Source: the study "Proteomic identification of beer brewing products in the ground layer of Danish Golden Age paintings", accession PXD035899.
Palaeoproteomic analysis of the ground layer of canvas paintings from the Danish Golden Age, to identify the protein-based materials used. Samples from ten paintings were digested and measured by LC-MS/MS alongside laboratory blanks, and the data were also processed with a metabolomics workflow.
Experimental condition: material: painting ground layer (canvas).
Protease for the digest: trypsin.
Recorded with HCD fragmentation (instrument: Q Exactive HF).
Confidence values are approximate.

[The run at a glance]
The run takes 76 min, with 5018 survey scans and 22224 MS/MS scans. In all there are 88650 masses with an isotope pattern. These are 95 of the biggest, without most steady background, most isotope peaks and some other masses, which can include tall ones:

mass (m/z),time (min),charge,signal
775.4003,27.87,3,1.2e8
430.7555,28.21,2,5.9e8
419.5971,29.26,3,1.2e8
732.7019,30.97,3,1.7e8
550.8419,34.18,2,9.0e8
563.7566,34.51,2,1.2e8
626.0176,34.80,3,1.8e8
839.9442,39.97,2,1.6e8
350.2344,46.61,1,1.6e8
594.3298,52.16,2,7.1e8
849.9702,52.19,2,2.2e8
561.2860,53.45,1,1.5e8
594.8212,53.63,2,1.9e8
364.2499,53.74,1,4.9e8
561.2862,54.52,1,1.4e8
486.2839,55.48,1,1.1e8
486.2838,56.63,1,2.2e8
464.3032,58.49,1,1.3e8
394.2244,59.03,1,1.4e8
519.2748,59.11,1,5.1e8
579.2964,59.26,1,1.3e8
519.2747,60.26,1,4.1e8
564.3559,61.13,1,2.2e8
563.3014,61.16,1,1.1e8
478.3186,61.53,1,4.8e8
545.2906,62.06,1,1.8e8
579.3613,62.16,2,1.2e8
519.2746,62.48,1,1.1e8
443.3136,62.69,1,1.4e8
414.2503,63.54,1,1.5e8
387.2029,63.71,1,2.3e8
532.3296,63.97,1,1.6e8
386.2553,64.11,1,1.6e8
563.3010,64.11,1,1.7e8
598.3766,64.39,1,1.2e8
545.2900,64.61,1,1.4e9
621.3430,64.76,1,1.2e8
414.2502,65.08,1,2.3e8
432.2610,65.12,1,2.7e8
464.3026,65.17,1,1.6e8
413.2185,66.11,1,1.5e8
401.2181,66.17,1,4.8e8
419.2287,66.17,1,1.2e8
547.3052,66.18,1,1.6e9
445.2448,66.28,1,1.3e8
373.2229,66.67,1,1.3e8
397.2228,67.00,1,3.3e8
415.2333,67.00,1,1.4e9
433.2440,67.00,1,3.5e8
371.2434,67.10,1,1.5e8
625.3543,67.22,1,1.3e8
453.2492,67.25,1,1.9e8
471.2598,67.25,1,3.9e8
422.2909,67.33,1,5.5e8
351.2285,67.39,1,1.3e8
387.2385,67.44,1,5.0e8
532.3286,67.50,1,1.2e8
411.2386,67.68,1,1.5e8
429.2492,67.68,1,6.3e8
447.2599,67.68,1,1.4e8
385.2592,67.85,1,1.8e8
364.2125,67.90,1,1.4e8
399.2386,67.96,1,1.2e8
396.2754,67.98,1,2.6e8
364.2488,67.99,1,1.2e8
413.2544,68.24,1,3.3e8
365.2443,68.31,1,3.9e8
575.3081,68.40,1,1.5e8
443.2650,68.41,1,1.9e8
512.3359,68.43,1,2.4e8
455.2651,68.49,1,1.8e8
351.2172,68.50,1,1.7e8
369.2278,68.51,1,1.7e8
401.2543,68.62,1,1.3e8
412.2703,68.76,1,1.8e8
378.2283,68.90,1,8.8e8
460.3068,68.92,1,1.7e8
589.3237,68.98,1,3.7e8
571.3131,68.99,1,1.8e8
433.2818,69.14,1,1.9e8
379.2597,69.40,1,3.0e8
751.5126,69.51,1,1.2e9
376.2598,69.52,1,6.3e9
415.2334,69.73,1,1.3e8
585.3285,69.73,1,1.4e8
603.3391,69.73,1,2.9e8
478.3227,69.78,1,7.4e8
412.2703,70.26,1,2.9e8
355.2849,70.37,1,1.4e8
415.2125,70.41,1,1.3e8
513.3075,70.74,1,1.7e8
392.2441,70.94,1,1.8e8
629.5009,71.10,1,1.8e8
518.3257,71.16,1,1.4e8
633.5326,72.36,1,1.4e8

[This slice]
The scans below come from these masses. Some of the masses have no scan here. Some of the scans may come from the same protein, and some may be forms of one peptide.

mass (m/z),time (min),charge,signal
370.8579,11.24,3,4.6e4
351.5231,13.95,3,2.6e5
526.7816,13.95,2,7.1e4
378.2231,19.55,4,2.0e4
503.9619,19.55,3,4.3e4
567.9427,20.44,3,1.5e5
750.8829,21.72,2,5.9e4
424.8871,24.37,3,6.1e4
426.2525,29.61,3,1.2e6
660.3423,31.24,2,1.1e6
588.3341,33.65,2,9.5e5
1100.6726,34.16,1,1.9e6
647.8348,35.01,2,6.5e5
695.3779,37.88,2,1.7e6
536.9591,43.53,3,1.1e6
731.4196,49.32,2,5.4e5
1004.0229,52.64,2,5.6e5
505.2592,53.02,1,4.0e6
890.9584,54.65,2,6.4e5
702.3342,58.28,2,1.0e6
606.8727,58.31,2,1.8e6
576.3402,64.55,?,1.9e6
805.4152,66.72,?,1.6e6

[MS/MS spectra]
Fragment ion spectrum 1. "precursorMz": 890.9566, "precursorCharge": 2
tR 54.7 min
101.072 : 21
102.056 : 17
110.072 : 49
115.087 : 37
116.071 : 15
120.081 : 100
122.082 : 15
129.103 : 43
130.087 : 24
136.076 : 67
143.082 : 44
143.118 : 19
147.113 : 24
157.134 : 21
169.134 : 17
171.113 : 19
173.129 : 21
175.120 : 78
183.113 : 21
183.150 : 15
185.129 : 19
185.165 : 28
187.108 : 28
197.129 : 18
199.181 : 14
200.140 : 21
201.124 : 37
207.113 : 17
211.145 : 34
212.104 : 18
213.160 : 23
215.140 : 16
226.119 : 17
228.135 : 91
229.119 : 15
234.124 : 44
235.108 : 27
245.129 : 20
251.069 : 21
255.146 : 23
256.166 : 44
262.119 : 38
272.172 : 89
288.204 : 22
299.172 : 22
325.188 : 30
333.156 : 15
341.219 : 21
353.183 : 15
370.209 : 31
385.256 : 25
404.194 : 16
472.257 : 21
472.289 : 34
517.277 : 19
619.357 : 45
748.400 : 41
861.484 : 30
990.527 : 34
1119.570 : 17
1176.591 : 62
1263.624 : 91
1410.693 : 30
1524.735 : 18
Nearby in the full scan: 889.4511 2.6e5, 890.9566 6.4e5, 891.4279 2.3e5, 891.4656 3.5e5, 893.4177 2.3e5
Best candidate: no peptide assigned

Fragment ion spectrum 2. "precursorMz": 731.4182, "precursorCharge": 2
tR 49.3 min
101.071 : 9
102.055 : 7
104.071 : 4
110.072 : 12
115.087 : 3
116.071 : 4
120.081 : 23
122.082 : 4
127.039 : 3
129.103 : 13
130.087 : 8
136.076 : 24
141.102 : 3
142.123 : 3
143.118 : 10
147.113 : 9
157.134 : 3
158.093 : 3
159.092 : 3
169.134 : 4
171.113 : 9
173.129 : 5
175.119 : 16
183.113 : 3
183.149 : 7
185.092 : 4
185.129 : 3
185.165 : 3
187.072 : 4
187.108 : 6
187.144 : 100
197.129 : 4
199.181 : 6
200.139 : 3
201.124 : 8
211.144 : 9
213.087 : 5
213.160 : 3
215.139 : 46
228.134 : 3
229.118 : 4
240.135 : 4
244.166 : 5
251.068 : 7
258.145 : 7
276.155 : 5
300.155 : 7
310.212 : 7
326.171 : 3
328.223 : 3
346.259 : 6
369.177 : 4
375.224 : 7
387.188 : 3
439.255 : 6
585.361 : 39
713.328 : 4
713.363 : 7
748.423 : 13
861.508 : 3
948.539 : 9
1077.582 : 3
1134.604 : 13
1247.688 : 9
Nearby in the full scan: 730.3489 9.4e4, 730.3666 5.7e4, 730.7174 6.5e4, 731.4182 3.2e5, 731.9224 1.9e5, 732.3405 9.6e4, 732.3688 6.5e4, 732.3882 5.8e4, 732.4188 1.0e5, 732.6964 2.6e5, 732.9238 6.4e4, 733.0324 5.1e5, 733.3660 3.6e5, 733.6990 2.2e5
Best candidate: TILGESLYPLVEK (0.99)
From: Polyadenylate-binding protein (CFC21_024390, A0A9R1JA22, Triticum aestivum)
Assigned peaks:
immonium E 102.055
y1-18 129.103
y1-17 130.087
immonium Y 136.076
internal-LG-28 143.118
y1 147.113
internal-LG 171.113
internal-SL-28 173.129
internal-SL-18 183.113
internal-PL-28 183.149
internal-LV-28 185.165
internal-GE 187.072
a2 187.144
b2-18 197.129
internal-SL 201.124
internal-PL 211.144
internal-LV 213.160
b2 215.139
internal-VE 229.118
y2-18 258.145
y2 276.155
internal-LGE 300.155
b3-18 310.212
b3 328.223
y3 375.224
internal-LGES 387.188
internal-PLVE 439.255
y5 585.361
y6 748.423
y7 861.508
y8 948.539
y9 1077.582
y10 1134.604
y11 1247.688

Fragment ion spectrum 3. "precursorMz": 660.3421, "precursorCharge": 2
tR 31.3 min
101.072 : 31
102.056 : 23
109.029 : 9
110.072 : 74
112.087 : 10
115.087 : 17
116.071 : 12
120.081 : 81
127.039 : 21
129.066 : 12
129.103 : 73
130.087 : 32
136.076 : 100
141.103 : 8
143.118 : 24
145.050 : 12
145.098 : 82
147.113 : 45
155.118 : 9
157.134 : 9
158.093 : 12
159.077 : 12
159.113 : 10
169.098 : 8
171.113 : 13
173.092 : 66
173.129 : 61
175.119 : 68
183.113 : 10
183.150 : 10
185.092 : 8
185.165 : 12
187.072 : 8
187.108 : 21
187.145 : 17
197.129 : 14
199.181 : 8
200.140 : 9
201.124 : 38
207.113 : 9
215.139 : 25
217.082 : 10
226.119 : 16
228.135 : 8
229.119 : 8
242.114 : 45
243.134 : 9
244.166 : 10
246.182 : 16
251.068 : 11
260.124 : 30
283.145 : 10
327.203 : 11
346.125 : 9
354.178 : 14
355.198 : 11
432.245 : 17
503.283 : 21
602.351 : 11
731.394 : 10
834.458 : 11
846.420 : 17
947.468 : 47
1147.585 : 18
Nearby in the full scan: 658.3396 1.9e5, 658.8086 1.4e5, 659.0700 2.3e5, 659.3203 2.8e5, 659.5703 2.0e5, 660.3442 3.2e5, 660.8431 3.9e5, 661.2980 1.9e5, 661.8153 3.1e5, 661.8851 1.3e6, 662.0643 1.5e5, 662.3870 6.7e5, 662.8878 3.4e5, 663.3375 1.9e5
Best candidate: TASITDEVAGEVK (0.99)
From: Carboxypeptidase Y (PRC1, P00729, Saccharomyces cerevisiae)
Assigned peaks:
immonium E 102.056
y1-18 129.103
y1-17 130.087
a2 145.098
y1 147.113
b2 173.092
internal-VAG 228.135
b3-18 242.114
y2 246.182
b3 260.124
internal-TDE 346.125
b4-18 355.198
y4 432.245
y5 503.283
y6 602.351
y7 731.394
y8 846.420
y9 947.468
y11 1147.585

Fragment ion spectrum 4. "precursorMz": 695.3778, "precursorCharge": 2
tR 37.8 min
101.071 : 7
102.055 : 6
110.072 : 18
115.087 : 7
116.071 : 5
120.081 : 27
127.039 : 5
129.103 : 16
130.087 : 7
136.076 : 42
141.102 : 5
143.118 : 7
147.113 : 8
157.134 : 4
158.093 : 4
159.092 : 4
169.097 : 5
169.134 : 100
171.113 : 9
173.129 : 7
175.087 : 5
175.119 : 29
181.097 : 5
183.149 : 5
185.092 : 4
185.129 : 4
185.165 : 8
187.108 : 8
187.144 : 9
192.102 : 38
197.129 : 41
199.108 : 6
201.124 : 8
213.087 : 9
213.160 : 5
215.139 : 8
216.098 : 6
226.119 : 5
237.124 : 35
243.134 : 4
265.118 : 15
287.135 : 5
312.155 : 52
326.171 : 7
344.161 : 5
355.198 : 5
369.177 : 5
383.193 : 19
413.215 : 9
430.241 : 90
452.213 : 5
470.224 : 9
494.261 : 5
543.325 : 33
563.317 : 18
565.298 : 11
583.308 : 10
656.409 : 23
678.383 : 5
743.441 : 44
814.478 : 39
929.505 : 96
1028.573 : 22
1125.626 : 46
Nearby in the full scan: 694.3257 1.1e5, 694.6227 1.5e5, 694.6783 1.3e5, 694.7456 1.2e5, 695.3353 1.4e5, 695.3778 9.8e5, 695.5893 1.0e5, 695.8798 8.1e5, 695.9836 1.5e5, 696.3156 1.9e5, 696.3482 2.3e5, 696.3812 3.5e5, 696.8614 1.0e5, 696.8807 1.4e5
Best candidate: YTPVDASLIPTGR (0.99)
From: Aldose 1-epimerase (CFC21_101618, A0A9R1N496, Triticum aestivum)
Assigned peaks:
immonium Y 136.076
y1-17 158.093
internal-PV-28 169.134
internal-TP-28 171.113
internal-SL-28 173.129
y1 175.119
internal-TP-18 181.097
internal-PV 197.129
internal-TP 199.108
internal-SL 201.124
a2 237.124
b2 265.118
internal-PVD 312.155
b3-18 344.161
internal-PVDA 383.193
y4-17 413.215
y4 430.241
internal-PVDAS 470.224
y5 543.325
y11^2 563.317
internal-PVDASL 583.308
y6 656.409
y7 743.441
y8 814.478
y9 929.505
y10 1028.573
y11 1125.626

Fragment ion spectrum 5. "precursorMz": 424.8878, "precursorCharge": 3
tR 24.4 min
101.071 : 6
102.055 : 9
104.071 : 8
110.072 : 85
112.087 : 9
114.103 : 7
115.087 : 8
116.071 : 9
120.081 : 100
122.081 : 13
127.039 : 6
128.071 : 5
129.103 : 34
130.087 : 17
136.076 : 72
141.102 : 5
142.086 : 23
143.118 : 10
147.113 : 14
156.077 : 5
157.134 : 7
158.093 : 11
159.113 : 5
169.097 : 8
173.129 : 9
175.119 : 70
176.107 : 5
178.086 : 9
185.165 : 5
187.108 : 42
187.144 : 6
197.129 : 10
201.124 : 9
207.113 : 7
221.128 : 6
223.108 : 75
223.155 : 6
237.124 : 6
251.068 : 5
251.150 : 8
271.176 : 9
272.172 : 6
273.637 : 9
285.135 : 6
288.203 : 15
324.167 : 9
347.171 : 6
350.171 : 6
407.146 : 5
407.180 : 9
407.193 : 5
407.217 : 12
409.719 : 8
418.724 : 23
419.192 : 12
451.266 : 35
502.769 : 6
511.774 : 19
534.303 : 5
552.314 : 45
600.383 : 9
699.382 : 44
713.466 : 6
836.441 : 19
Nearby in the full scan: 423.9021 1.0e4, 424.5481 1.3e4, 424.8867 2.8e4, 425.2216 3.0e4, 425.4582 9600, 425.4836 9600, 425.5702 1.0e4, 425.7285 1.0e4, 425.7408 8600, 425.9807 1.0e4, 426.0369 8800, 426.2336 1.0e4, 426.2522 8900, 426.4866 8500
Best candidate: SYK(+58.01)HFTYLR (0.75)
From: Carboxypeptidase Y (PRC1, P00729, Saccharomyces cerevisiae), if the peptide is right
Assigned peaks:
immonium H 110.072
immonium R-17 112.087
immonium F 120.081
immonium Y 136.076
y1-17 158.093
y1 175.119
a2 223.108
y2-17 271.176
internal-HF 285.135
y2 288.203
internal-K(+58.01)H 324.167
internal-YK(+58.01) 350.171
y6-18^2 409.719
y6^2 418.724
b3-18 419.192
y3 451.266
y7-18^2 502.769
y7^2 511.774
y4-18 534.303
y4 552.314
y5 699.382
y6 836.441

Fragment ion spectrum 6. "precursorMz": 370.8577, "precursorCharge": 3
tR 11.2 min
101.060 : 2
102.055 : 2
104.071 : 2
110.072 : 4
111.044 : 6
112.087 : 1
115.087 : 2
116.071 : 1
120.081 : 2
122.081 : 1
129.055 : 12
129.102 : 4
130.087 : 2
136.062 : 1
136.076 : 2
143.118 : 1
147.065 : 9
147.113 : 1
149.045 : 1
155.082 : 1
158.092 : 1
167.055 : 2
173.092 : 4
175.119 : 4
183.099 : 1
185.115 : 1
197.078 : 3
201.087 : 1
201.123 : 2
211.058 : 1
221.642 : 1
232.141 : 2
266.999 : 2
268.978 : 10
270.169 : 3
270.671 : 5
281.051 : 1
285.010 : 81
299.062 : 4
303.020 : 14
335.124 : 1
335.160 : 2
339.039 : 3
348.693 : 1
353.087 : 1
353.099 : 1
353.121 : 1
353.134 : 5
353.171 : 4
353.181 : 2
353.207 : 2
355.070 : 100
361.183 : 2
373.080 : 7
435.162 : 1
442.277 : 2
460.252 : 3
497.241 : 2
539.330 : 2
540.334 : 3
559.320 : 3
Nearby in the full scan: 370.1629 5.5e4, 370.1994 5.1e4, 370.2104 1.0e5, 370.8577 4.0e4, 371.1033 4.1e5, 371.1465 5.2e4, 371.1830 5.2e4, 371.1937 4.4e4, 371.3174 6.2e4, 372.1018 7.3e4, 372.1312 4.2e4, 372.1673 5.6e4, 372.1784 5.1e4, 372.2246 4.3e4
Best candidate: VEEGHVVEGR (0.90)
From: a variant or close relative of Bifunctional inhibitor/plant lipid transfer protein/seed storage helical domain-containing protein (A0A3B6NTB1, Triticum aestivum)
Assigned peaks:
immonium E 102.055
immonium H 110.072
immonium R-17 112.087
y1-17 158.092
y1 175.119
a2 201.123
y2 232.141
y6^2 348.693
y3 361.183
y4 460.252
y9-18^2 497.241
y5 559.320

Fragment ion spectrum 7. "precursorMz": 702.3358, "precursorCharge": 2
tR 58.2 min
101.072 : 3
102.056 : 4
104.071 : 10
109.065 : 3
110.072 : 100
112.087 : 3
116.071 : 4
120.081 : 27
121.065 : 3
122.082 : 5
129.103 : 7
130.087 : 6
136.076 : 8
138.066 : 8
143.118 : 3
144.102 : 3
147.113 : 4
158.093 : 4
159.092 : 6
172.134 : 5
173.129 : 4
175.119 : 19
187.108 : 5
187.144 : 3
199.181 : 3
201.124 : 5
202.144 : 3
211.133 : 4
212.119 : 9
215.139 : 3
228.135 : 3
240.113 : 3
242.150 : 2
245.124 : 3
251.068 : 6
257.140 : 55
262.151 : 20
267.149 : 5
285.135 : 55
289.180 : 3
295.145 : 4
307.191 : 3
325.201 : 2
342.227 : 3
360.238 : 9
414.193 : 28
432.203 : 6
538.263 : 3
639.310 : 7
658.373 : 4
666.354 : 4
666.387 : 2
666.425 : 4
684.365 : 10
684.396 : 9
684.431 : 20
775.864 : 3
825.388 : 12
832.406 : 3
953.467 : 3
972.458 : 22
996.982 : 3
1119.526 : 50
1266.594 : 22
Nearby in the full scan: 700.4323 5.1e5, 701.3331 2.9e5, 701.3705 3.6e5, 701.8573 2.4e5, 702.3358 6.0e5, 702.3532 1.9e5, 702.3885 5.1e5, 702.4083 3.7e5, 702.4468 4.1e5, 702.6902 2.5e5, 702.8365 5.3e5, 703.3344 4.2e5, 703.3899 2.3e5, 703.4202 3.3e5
Best candidate: HFFFWTFESR (0.99)
From: Carboxypeptidase Y (PRC1, P00729, Saccharomyces cerevisiae)
Assigned peaks:
immonium E 102.056
immonium H 110.072
immonium R-17 112.087
immonium F 120.081
y1-17 158.093
immonium W 159.092
y1 175.119
y2-17 245.124
a2 257.140
y2 262.151
internal-FF-28 267.149
b2 285.135
internal-FF 295.145
b3-18 414.193
b3 432.203
y4 538.263
y5 639.310
y6 825.388
y7 972.458
y8 1119.526
y9 1266.594

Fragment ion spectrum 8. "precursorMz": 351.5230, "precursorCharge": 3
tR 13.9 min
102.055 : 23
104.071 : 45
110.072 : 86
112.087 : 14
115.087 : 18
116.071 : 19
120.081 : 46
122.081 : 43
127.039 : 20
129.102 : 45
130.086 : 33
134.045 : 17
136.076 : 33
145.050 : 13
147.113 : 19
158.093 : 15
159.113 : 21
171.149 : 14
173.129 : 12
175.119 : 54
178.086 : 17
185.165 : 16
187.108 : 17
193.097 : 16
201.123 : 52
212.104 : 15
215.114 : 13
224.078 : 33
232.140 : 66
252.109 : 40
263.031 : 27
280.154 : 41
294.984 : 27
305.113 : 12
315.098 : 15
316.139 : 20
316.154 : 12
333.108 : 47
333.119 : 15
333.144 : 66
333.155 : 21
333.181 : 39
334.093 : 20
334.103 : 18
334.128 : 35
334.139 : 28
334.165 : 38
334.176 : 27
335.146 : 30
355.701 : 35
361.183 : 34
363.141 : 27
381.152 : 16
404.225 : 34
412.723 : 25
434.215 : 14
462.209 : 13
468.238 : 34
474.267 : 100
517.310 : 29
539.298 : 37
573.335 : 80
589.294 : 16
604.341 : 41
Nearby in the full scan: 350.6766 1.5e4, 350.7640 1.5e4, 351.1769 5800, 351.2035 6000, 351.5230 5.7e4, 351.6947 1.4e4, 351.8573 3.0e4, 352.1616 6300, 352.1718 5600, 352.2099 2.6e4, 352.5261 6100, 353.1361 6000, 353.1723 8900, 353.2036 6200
Best candidate: VEGGHVLEGR (0.99)
From: Bifunctional inhibitor/plant lipid transfer protein/seed storage helical domain-containing protein (A0A3B6NTB1, Triticum aestivum)
Assigned peaks:
immonium E 102.055
immonium H 110.072
immonium R-17 112.087
y1-17 158.093
y1 175.119
a2 201.123
y2-17 215.114
y2 232.140
internal-GGH 252.109
y6^2 355.701
y3 361.183
internal-EGGH 381.152
y8^2 412.723
b5-18 462.209
y9-18^2 468.238
y4 474.267
y5 573.335

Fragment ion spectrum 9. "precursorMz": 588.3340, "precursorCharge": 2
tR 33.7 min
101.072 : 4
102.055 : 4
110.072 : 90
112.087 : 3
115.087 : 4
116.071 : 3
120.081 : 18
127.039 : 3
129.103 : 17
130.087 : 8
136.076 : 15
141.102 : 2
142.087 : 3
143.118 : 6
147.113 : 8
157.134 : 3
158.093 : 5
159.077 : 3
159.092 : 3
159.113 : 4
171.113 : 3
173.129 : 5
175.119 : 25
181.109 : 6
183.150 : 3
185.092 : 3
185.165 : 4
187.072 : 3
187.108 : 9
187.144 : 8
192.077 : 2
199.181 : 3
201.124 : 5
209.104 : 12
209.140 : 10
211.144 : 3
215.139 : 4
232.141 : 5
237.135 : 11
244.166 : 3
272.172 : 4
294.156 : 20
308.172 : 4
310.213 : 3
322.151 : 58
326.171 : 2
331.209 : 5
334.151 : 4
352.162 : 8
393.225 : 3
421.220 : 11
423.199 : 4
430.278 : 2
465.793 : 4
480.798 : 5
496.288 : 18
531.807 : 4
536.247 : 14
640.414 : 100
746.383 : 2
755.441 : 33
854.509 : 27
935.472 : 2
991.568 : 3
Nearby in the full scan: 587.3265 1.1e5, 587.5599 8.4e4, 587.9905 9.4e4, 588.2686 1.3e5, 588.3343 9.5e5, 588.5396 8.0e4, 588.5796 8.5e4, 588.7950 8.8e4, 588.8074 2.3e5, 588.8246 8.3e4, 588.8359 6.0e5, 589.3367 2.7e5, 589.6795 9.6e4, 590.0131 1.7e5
Best candidate: (+42.01)-AAHVDPLVVGR (0.99)
From: Uncharacterized protein (LOC123166634, A0A1D6DKF8, Triticum aestivum)
Assigned peaks:
immonium H 110.072
immonium R-17 112.087
y1-17 158.093
y1 175.119
internal-AH-28 181.109
internal-PL-28 183.150
b2 185.092
internal-AH 209.104
internal-HV-28 209.140
internal-PL 211.144
y2 232.141
internal-HV 237.135
a3 294.156
internal-AHV 308.172
internal-PLV 310.213
b3 322.151
internal-DPL 326.171
y3 331.209
internal-HVD 352.162
a4 393.225
b4 421.220
internal-AHVD 423.199
y4 430.278
y9^2 496.288
y10^2 531.807
b5 536.247
y6 640.414
b7 746.383
y7 755.441
y8 854.509
y9 991.568

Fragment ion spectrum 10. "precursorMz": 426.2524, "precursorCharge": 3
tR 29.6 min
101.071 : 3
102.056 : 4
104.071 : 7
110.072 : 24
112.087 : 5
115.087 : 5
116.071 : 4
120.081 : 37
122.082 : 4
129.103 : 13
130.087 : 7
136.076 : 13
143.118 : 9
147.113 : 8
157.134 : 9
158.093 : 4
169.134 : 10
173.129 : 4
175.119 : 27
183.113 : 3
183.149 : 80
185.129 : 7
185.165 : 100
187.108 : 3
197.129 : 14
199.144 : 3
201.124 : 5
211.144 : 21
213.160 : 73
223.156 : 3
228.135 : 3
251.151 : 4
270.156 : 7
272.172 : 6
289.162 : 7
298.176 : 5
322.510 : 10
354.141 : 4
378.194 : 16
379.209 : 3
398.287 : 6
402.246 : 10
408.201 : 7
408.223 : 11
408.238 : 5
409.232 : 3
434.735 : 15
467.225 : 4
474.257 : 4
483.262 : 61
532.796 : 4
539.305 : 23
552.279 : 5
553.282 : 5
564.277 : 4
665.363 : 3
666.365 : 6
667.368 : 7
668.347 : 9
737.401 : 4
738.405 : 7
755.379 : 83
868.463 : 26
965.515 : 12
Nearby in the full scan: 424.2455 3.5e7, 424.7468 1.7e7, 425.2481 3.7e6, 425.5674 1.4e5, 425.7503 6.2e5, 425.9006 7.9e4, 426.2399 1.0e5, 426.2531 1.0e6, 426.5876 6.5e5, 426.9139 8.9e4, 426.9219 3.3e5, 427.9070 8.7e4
Best candidate: VLVPISEHINR (0.99)
From: Isocitrate lyase (F2DGS3, Hordeum vulgare)
Assigned peaks:
immonium E 102.056
immonium H 110.072
immonium R-17 112.087
y1-17 158.093
internal-VP-28 169.134
internal-IS-28 173.129
y1 175.119
internal-IS-18 183.113
internal-PI-28 183.149
a2 185.165
internal-VP 197.129
internal-IS 201.124
internal-PI 211.144
b2 213.160
internal-HI-28 223.156
internal-IN 228.135
internal-HI 251.151
y4^2 270.156
y2 289.162
internal-PIS 298.176
y8^3 322.510
internal-SEH 354.141
y6^2 378.194
y3 402.246
y7^2 434.735
internal-ISEH 467.225
y8-18^2 474.257
y8^2 483.262
y9^2 532.796
y4 539.305
internal-PISEH 564.277
y5 668.347
y6 755.379
y7 868.463
y8 965.515

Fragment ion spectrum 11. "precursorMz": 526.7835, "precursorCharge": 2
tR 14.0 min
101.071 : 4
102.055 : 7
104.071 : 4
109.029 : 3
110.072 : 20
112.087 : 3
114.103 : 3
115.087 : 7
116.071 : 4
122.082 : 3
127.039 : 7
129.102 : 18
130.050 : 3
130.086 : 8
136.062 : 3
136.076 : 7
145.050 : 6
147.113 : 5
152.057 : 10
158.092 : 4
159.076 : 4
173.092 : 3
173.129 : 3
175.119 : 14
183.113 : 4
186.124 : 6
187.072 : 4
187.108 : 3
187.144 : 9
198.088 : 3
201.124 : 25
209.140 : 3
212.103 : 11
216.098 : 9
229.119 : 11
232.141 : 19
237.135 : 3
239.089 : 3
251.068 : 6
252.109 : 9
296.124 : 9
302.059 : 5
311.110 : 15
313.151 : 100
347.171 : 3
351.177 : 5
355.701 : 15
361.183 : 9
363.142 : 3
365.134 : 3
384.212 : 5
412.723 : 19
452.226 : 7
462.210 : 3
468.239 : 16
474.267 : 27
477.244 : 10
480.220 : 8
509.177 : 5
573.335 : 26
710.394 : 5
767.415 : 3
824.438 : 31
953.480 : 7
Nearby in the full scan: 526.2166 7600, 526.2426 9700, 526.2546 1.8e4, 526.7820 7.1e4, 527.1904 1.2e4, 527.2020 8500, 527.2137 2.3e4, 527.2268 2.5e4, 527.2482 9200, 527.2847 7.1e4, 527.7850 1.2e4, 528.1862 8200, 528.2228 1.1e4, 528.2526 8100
Same neutral mass as scan 8, at another charge and at about the same time. The peaks in common include that scan's y1, y2, y3, y4, y5, y6^2 and y8^2.
Best candidate: VEGGHVLEGR (0.99)
From: Bifunctional inhibitor/plant lipid transfer protein/seed storage helical domain-containing protein (A0A3B6NTB1, Triticum aestivum)
Assigned peaks:
immonium E 102.055
immonium H 110.072
immonium R-17 112.087
y1-17 158.092
internal-EG-28 159.076
y1 175.119
internal-EG 187.072
a2 201.124
internal-HV-28 209.140
b2 229.119
y2 232.141
internal-HV 237.135
internal-GGH 252.109
internal-GGHV 351.177
y6^2 355.701
y3 361.183
y7^2 384.212
y8^2 412.723
a5 452.226
b5-18 462.210
y9-18^2 468.239
y4 474.267
y9^2 477.244
b5 480.220
y5 573.335
y6 710.394
y7 767.415
y8 824.438
y9 953.480

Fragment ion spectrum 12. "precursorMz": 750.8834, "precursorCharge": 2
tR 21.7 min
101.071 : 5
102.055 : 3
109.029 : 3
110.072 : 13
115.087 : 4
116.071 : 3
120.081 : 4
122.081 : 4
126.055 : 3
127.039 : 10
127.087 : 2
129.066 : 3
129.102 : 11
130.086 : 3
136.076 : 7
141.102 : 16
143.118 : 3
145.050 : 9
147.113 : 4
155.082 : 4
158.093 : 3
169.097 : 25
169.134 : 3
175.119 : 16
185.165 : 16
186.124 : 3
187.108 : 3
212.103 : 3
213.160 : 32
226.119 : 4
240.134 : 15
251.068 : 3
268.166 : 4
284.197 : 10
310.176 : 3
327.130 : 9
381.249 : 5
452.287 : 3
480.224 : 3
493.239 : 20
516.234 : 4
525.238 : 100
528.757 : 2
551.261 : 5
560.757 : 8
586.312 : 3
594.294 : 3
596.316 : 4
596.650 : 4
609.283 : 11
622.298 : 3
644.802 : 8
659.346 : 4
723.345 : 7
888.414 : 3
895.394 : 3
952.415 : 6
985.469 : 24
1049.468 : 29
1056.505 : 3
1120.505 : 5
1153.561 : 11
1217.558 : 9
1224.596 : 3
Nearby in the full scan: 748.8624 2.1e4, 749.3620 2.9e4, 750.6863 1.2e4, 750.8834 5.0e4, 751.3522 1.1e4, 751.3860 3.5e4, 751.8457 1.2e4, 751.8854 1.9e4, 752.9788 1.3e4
Best candidate: VLAPAPGGDTAASAM(+15.99)R (0.99)
From: Uncharacterized protein (LOC123166634, A0A1D6DKF8, Triticum aestivum)
Assigned peaks:
internal-PG-28 127.087
internal-AP-28 141.102
internal-PG 155.082
y1-17 158.093
internal-AP 169.097
y1 175.119
a2 185.165
internal-PGG 212.103
b2 213.160
internal-APG 226.119
internal-APA 240.134
b3 284.197
internal-PGGD 327.130
b4 381.249
b5 452.287
y4 480.224
y11-64^2 493.239
y11-18^2 516.234
y11^2 525.238
y12-64^2 528.757
y5 551.261
y12^2 560.757
y13^2 609.283
y6 622.298
y14^2 644.802
y7-64 659.346
y7 723.345
y10-64 888.414
y9 895.394
y10 952.415
y11-64 985.469
y11 1049.468
y12-64 1056.505
y12 1120.505
y13-64 1153.561
y13 1217.558
y14-64 1224.596

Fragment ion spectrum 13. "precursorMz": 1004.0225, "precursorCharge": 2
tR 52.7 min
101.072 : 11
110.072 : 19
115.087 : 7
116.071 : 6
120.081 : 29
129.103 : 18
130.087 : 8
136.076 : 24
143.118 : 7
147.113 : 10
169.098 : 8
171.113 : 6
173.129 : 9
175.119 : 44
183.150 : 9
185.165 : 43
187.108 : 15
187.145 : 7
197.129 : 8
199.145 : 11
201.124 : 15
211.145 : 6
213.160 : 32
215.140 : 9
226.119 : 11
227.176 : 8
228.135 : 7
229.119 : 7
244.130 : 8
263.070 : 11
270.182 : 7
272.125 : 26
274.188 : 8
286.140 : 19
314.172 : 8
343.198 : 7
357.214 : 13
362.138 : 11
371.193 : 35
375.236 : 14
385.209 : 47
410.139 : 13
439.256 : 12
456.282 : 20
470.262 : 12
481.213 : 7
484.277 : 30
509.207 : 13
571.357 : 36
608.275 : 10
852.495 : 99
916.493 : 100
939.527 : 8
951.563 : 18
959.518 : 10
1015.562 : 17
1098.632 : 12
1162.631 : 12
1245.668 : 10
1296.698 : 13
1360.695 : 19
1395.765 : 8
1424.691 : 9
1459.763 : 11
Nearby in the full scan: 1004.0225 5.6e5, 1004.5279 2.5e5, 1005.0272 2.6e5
Best candidate: VIGDVVDM(+15.99)FVPTM(+15.99)PVTVR (0.99)
From: Uncharacterized protein (LOC123166634, A0A1D6DKF8, Triticum aestivum)
Assigned peaks:
immonium F 120.081
y1 175.119
a2 185.165
b2 213.160
b3 270.182
internal-GDV 272.125
y2 274.188
internal-IGD 286.140
internal-DVV 314.172
a4 357.214
internal-VDM(+15.99) 362.138
internal-GDVV 371.193
y3 375.236
b4 385.209
internal-DM(+15.99)F 410.139
a5 456.282
b5 484.277
internal-VDM(+15.99)F 509.207
y5 571.357
y8-64 852.495
y8 916.493
y9-64 951.563
y9 1015.562
y10-64 1098.632
y10 1162.631
y11-64 1245.668
y12-64 1360.695
y12 1424.691
y13-64 1459.763

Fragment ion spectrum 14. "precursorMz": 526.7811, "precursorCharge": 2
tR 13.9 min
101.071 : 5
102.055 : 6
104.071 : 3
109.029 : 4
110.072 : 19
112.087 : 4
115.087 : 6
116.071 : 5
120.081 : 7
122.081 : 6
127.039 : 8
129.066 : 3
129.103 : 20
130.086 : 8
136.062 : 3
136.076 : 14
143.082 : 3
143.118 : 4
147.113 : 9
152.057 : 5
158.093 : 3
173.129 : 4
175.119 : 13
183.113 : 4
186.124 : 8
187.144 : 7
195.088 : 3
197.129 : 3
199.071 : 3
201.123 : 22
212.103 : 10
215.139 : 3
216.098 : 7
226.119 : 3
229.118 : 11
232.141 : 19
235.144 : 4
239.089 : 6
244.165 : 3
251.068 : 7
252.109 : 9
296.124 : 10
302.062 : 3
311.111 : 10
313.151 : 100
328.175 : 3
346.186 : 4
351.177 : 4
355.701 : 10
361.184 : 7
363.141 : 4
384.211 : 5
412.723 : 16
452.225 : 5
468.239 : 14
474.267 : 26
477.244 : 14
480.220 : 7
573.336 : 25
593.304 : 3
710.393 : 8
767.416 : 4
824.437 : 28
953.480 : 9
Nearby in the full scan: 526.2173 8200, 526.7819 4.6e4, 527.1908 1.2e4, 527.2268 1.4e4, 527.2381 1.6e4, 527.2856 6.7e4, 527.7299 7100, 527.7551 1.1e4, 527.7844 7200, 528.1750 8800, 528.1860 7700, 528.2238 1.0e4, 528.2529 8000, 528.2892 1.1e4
The same neutral mass as scan 8, at another charge and at about the same time. Shared peaks include scan 8's y1, y2, y3, y4, y5, y6^2 and y8^2.
Best candidate: VEGGHVLEGR (0.99)
From: Bifunctional inhibitor/plant lipid transfer protein/seed storage helical domain-containing protein (A0A3B6NTB1, Triticum aestivum)
Assigned peaks:
immonium E 102.055
immonium H 110.072
immonium R-17 112.087
y1-17 158.093
y1 175.119
internal-GH 195.088
a2 201.123
b2 229.118
y2 232.141
internal-GGH 252.109
internal-GGHV 351.177
y6^2 355.701
y3 361.184
y7^2 384.211
y8^2 412.723
a5 452.225
y9-18^2 468.239
y4 474.267
y9^2 477.244
b5 480.220
y5 573.336
y6 710.393
y7 767.416
y8 824.437
y9 953.480

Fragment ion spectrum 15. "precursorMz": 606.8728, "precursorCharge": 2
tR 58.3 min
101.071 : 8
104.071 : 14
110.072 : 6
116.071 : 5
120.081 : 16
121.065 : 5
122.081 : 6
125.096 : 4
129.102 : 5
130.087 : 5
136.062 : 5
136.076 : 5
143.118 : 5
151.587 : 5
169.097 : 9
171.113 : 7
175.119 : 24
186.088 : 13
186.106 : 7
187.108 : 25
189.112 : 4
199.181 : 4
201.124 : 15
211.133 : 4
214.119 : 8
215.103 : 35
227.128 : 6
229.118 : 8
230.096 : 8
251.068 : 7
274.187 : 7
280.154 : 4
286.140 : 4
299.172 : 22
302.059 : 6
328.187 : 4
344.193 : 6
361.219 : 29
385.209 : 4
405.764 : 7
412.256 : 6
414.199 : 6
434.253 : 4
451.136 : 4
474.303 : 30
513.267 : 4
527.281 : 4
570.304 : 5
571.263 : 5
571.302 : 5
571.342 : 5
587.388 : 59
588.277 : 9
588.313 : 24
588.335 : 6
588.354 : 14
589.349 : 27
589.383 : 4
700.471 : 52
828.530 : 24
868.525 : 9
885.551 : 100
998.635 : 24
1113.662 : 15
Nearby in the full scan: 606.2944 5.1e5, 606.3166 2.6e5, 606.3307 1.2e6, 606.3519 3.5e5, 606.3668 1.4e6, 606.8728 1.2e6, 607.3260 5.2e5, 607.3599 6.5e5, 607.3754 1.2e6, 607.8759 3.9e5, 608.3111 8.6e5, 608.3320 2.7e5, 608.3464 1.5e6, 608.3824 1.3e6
Best candidate: VDIGQIILSVR (0.75)
Assigned peaks:
immonium Q 101.071
internal-IG-28 143.118
internal-IG 171.113
y1 175.119
internal-GQ 186.088
a2 187.108
internal-LS 201.124
b2 215.103
internal-DI 229.118
y2 274.187
internal-DIG 286.140
internal-IGQ 299.172
b3 328.187
y3-17 344.193
y3 361.219
b4 385.209
y7-18^2 405.764
internal-IGQI 412.256
internal-DIGQ 414.199
y4 474.303
b5 513.267
y5 587.388
y6 700.471
y7 828.530
y8-17 868.525
y8 885.551
y9 998.635
y10 1113.662

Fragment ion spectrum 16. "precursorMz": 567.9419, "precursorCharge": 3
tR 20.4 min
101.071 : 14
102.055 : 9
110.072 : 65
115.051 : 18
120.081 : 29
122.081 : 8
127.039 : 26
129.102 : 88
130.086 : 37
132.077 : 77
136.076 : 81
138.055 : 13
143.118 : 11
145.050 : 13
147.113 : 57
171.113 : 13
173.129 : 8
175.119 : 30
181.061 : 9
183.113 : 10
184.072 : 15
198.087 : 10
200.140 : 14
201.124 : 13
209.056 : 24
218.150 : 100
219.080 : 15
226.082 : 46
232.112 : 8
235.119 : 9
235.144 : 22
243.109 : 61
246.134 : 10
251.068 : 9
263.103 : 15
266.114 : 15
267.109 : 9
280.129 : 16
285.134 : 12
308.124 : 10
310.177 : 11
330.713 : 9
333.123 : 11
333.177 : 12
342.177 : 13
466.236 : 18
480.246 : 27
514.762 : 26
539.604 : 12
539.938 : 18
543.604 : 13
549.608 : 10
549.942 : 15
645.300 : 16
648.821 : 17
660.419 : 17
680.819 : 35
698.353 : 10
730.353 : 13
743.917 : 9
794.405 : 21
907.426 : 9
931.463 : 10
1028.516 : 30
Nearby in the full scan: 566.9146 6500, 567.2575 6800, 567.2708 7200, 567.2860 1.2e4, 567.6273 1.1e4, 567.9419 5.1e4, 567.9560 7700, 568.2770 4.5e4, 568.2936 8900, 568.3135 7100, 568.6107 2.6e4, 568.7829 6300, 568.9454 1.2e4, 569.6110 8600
Best candidate: unassigned

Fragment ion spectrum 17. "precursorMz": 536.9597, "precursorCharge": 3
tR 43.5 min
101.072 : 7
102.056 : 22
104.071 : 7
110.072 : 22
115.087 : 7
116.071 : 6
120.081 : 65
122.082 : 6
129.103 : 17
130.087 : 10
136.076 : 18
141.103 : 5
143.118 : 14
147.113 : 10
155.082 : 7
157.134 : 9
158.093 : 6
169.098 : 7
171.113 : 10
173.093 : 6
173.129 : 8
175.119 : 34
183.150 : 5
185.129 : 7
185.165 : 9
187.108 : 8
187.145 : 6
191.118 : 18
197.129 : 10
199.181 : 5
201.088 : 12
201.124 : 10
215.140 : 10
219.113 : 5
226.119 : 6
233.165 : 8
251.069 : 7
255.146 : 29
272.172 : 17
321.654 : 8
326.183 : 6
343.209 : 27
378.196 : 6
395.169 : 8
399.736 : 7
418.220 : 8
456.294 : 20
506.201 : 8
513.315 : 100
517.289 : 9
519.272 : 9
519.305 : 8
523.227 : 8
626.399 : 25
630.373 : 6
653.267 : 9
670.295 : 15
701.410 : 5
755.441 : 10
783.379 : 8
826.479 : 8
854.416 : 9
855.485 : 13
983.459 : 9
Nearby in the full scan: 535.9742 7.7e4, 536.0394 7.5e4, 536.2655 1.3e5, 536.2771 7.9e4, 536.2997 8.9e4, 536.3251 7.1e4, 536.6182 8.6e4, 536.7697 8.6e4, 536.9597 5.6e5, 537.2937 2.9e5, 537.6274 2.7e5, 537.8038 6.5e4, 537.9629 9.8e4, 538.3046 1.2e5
Best candidate: QEHQFLAELGLAPR (0.99)
From: aldehyde dehydrogenase (NAD(+)) (ALDH7B1, A0A9R1HW61, Triticum aestivum)
Assigned peaks:
a1 101.072
immonium E 102.056
immonium H 110.072
immonium F 120.081
internal-AP-28 141.103
internal-LG-28 143.118
internal-LA-28 157.134
y1-17 158.093
internal-AP 169.098
internal-LG 171.113
internal-AE-28 173.093
y1 175.119
internal-LA 185.129
internal-AE 201.088
y2-17 255.146
y2 272.172
y3-17 326.183
y3 343.209
b3 395.169
y4 456.294
b4-17 506.201
y5 513.315
b4 523.227
y6 626.399
b5-17 653.267
b5 670.295
y7 755.441
b6 783.379
y8 826.479
b7 854.416
b8 983.459

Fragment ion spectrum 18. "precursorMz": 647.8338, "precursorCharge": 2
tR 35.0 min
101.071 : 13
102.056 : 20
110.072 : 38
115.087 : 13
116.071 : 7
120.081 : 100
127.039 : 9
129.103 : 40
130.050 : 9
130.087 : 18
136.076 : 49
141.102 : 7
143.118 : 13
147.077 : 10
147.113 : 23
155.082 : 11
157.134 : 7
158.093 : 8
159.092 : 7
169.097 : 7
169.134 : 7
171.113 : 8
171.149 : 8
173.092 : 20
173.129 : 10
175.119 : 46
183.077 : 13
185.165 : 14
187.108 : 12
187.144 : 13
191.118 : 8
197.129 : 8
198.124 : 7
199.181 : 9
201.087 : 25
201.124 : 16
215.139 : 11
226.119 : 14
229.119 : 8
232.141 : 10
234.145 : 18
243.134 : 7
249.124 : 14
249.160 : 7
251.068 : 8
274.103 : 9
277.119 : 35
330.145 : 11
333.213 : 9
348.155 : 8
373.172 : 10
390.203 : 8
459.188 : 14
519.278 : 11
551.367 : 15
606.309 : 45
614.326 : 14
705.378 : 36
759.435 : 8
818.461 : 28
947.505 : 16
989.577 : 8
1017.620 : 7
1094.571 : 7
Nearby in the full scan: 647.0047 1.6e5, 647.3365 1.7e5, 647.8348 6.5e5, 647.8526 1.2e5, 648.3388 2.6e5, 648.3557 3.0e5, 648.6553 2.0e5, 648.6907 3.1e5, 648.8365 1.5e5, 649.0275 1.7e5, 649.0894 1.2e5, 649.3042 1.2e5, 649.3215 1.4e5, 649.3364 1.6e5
Best candidate: EAFELVSGEVSK (0.99)
From: Translocon-associated protein subunit beta (LOC123068698, A0A3B6FHR7, Triticum aestivum)
Assigned peaks:
a1 102.056
immonium F 120.081
y1-18 129.103
y1-17 130.087
y1 147.113
internal-VS-18 169.097
a2 173.092
b2-18 183.077
internal-VS 187.108
b2 201.087
internal-EV-28 201.124
internal-EL-28 215.139
internal-EV 229.119
y2 234.145
internal-EL 243.134
internal-FE-28 249.124
internal-SGE 274.103
internal-FE 277.119
b3-18 330.145
y3 333.213
b3 348.155
internal-VSGE 373.172
internal-FEL 390.203
b4-18 459.188
y5 519.278
y6 606.309
y7 705.378
y8 818.461
y9 947.505
y10 1094.571

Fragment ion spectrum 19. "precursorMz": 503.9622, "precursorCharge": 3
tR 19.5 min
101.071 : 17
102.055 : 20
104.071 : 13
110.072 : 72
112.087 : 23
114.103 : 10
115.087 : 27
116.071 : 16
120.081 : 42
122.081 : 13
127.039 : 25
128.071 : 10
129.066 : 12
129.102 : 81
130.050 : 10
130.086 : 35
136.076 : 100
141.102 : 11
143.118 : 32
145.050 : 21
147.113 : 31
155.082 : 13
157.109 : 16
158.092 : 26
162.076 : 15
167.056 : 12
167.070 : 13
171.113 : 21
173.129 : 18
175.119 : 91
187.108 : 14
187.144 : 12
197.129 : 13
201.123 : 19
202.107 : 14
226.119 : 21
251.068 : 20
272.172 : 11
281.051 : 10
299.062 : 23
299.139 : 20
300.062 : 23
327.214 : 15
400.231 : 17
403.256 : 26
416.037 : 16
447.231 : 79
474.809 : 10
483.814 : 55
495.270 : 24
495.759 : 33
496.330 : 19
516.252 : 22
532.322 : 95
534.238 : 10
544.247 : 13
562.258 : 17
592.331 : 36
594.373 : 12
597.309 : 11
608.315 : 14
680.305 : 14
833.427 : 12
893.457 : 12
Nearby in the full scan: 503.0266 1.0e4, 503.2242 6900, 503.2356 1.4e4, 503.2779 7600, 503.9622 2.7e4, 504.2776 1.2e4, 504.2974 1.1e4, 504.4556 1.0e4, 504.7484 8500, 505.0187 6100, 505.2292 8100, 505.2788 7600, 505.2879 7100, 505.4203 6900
Best candidate: GLRPVAVVRDGASGR (0.90)
From: Aldose 1-epimerase (CFC21_101618, A0A9R1N496, Triticum aestivum)
Assigned peaks:
immonium R-17 112.087
a2 143.118
y1-18 157.109
y1-17 158.092
b2 171.113
y1 175.119
b3 327.214
y5 447.231
b9^2 474.809
b10^2 532.322
y6-18 544.247
y6 562.258
y12^2 592.331
b6 594.373

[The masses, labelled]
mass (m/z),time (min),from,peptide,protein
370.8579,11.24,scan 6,VEEGHVVEGR,a variant or close relative of Bifunctional inhibitor/plant lipid transfer protein/seed storage helical domain-containing protein (A0A3B6NTB1)
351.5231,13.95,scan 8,VEGGHVLEGR,Bifunctional inhibitor/plant lipid transfer protein/seed storage helical domain-containing protein (A0A3B6NTB1)
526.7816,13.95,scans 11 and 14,VEGGHVLEGR,Bifunctional inhibitor/plant lipid transfer protein/seed storage helical domain-containing protein (A0A3B6NTB1)
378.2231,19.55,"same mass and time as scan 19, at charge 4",GLRPVAVVRDGASGR,Aldose 1-epimerase (A0A9R1N496)
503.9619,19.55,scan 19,GLRPVAVVRDGASGR,Aldose 1-epimerase (A0A9R1N496)
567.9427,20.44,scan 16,not assigned,-
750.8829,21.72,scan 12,VLAPAPGGDTAASAM(+15.99)R,Uncharacterized protein (A0A1D6DKF8)
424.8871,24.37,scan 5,SYK(+58.01)HFTYLR (uncertain),"PRC1, if the peptide is right"
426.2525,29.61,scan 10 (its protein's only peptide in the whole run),VLVPISEHINR,Isocitrate lyase (F2DGS3) (rests on one peptide)
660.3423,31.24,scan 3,TASITDEVAGEVK,PRC1
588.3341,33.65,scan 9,(+42.01)-AAHVDPLVVGR,Uncharacterized protein (A0A1D6DKF8)
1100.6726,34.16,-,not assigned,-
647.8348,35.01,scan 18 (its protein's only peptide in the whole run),EAFELVSGEVSK,Translocon-associated protein subunit beta (A0A3B6FHR7) (rests on one peptide)
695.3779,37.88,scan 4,YTPVDASLIPTGR,Aldose 1-epimerase (A0A9R1N496)
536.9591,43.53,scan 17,QEHQFLAELGLAPR,ALDH7B1
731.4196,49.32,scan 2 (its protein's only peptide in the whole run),TILGESLYPLVEK,Polyadenylate-binding protein (A0A9R1JA22) (rests on one peptide)
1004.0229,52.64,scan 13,VIGDVVDM(+15.99)FVPTM(+15.99)PVTVR,Uncharacterized protein (A0A1D6DKF8)
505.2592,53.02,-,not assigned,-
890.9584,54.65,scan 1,not assigned,-
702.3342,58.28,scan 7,HFFFWTFESR,PRC1
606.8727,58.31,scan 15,VDIGQIILSVR (uncertain),-
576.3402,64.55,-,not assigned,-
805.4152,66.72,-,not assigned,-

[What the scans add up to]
- Scans 3 and 7: 2 peptides of Carboxypeptidase Y (PRC1, P00729, Saccharomyces cerevisiae). These scans cover residues 140-149 and 481-493 of its 532 residues. Scan 5 may belong here too.
- Scans 4 and 19: 2 peptides of Aldose 1-epimerase (CFC21_101618, A0A9R1N496, Triticum aestivum). These scans cover residues 224-236 and 278-292 of its 365 residues.
- Scans 6, 8, 11 and 14: 2 peptides of Bifunctional inhibitor/plant lipid transfer protein/seed storage helical domain-containing protein (A0A3B6NTB1, Triticum aestivum) or of its close relatives.
- Scans 9, 12 and 13: 3 peptides of Uncharacterized protein (LOC123166634, A0A1D6DKF8, Triticum aestivum). These scans cover residues 2-30 and 129-144 of its 180 residues.